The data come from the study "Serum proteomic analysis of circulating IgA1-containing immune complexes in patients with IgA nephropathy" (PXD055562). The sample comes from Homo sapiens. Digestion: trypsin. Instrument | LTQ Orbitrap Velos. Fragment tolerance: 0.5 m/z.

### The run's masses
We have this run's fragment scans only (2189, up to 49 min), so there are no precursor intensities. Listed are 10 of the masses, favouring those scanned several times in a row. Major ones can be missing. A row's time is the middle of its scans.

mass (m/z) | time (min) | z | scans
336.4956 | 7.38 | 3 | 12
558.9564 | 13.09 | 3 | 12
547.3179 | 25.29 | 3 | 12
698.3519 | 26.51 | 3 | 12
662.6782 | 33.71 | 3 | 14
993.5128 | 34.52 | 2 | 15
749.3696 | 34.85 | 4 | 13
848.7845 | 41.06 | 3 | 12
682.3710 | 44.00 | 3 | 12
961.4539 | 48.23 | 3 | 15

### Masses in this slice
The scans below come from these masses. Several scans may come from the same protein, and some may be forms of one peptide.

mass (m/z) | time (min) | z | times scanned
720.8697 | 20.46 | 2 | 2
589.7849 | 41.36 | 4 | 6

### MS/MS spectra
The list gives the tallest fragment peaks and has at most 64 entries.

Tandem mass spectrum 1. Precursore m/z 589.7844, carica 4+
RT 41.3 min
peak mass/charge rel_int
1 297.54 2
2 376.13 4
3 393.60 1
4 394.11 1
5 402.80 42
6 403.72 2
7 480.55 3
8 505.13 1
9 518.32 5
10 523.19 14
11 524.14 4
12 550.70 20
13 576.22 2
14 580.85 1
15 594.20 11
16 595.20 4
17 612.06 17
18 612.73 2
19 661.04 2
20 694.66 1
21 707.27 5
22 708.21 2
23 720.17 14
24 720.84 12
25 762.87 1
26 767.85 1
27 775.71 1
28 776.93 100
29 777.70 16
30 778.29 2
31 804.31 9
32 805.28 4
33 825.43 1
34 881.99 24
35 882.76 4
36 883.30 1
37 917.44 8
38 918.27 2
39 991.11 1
First choice: KGETFSC[+45.9877]M[+15.9949]VGHEALPLAFTQK
Certainty: 90%
From: Immunoglobulin heavy constant alpha 2 (IGHA2, P01877) (or a close relative)
Assignments: 376.13 is y3, 523.19 is y4, 594.20 is y5, 707.27 is y6, 804.31 is y7, 402.80 is y7^2, 917.44 is y8, 720.17 is b13^2, 480.55 is b13^3, 776.93 is b14^2, 518.32 is b14^3, 881.99 is b16^2, 612.06 is b17^3, 576.22 is y5-18, 524.14 is y4+i, 595.20 is y5+i, 708.21 is y6+i, 805.28 is y7+i, 918.27 is y8+i

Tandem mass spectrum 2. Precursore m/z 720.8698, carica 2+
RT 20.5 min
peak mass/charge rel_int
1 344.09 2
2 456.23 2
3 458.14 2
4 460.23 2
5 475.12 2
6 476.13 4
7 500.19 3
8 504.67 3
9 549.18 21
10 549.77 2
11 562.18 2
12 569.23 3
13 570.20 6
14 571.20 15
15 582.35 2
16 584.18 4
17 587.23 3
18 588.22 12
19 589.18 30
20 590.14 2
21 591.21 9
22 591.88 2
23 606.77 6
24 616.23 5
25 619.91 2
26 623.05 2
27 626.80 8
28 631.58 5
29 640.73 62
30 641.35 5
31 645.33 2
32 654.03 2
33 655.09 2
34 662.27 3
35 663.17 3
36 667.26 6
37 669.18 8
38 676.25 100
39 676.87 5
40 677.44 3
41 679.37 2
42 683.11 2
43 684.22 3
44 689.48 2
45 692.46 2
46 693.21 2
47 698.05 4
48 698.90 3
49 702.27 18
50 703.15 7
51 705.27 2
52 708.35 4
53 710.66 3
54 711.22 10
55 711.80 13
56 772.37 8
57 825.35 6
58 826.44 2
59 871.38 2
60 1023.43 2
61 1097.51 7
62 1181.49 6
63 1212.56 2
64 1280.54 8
First choice: DLDPEVRPTSAVAA
Certainty: 99%
From: Apolipoprotein C-III (APOC3, P02656)
Assignments: 616.23 is y7, 772.37 is y8, 1097.51 is y11, 549.18 is y11^2, 606.77 is y12^2, 344.09 is b3, 570.20 is b5, 669.18 is b6, 825.35 is b7, 1023.43 is b9, 1181.49 is b11, 591.21 is b11^2, 1280.54 is b12, 640.73 is b12^2, 676.25 is b13^2, 711.80 is precursor-18^2, 826.44 is b7+i

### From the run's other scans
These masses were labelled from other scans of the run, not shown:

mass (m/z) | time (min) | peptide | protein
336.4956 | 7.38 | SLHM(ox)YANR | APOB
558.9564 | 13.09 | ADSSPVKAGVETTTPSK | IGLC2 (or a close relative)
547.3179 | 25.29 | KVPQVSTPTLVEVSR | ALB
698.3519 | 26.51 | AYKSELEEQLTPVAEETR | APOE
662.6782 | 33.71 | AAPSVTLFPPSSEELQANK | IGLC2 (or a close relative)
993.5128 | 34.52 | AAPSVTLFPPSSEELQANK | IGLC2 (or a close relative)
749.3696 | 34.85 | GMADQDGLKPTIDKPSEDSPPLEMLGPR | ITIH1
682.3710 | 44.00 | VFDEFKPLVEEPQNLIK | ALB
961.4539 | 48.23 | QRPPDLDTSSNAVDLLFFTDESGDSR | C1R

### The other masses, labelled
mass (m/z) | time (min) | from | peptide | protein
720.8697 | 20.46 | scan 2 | DLDPEVRPTSAVAA | APOC3
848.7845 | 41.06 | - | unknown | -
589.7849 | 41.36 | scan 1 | KGETFSC[+45.9877]M[+15.9949]VGHEALPLAFTQK | IGHA2 (or a close relative)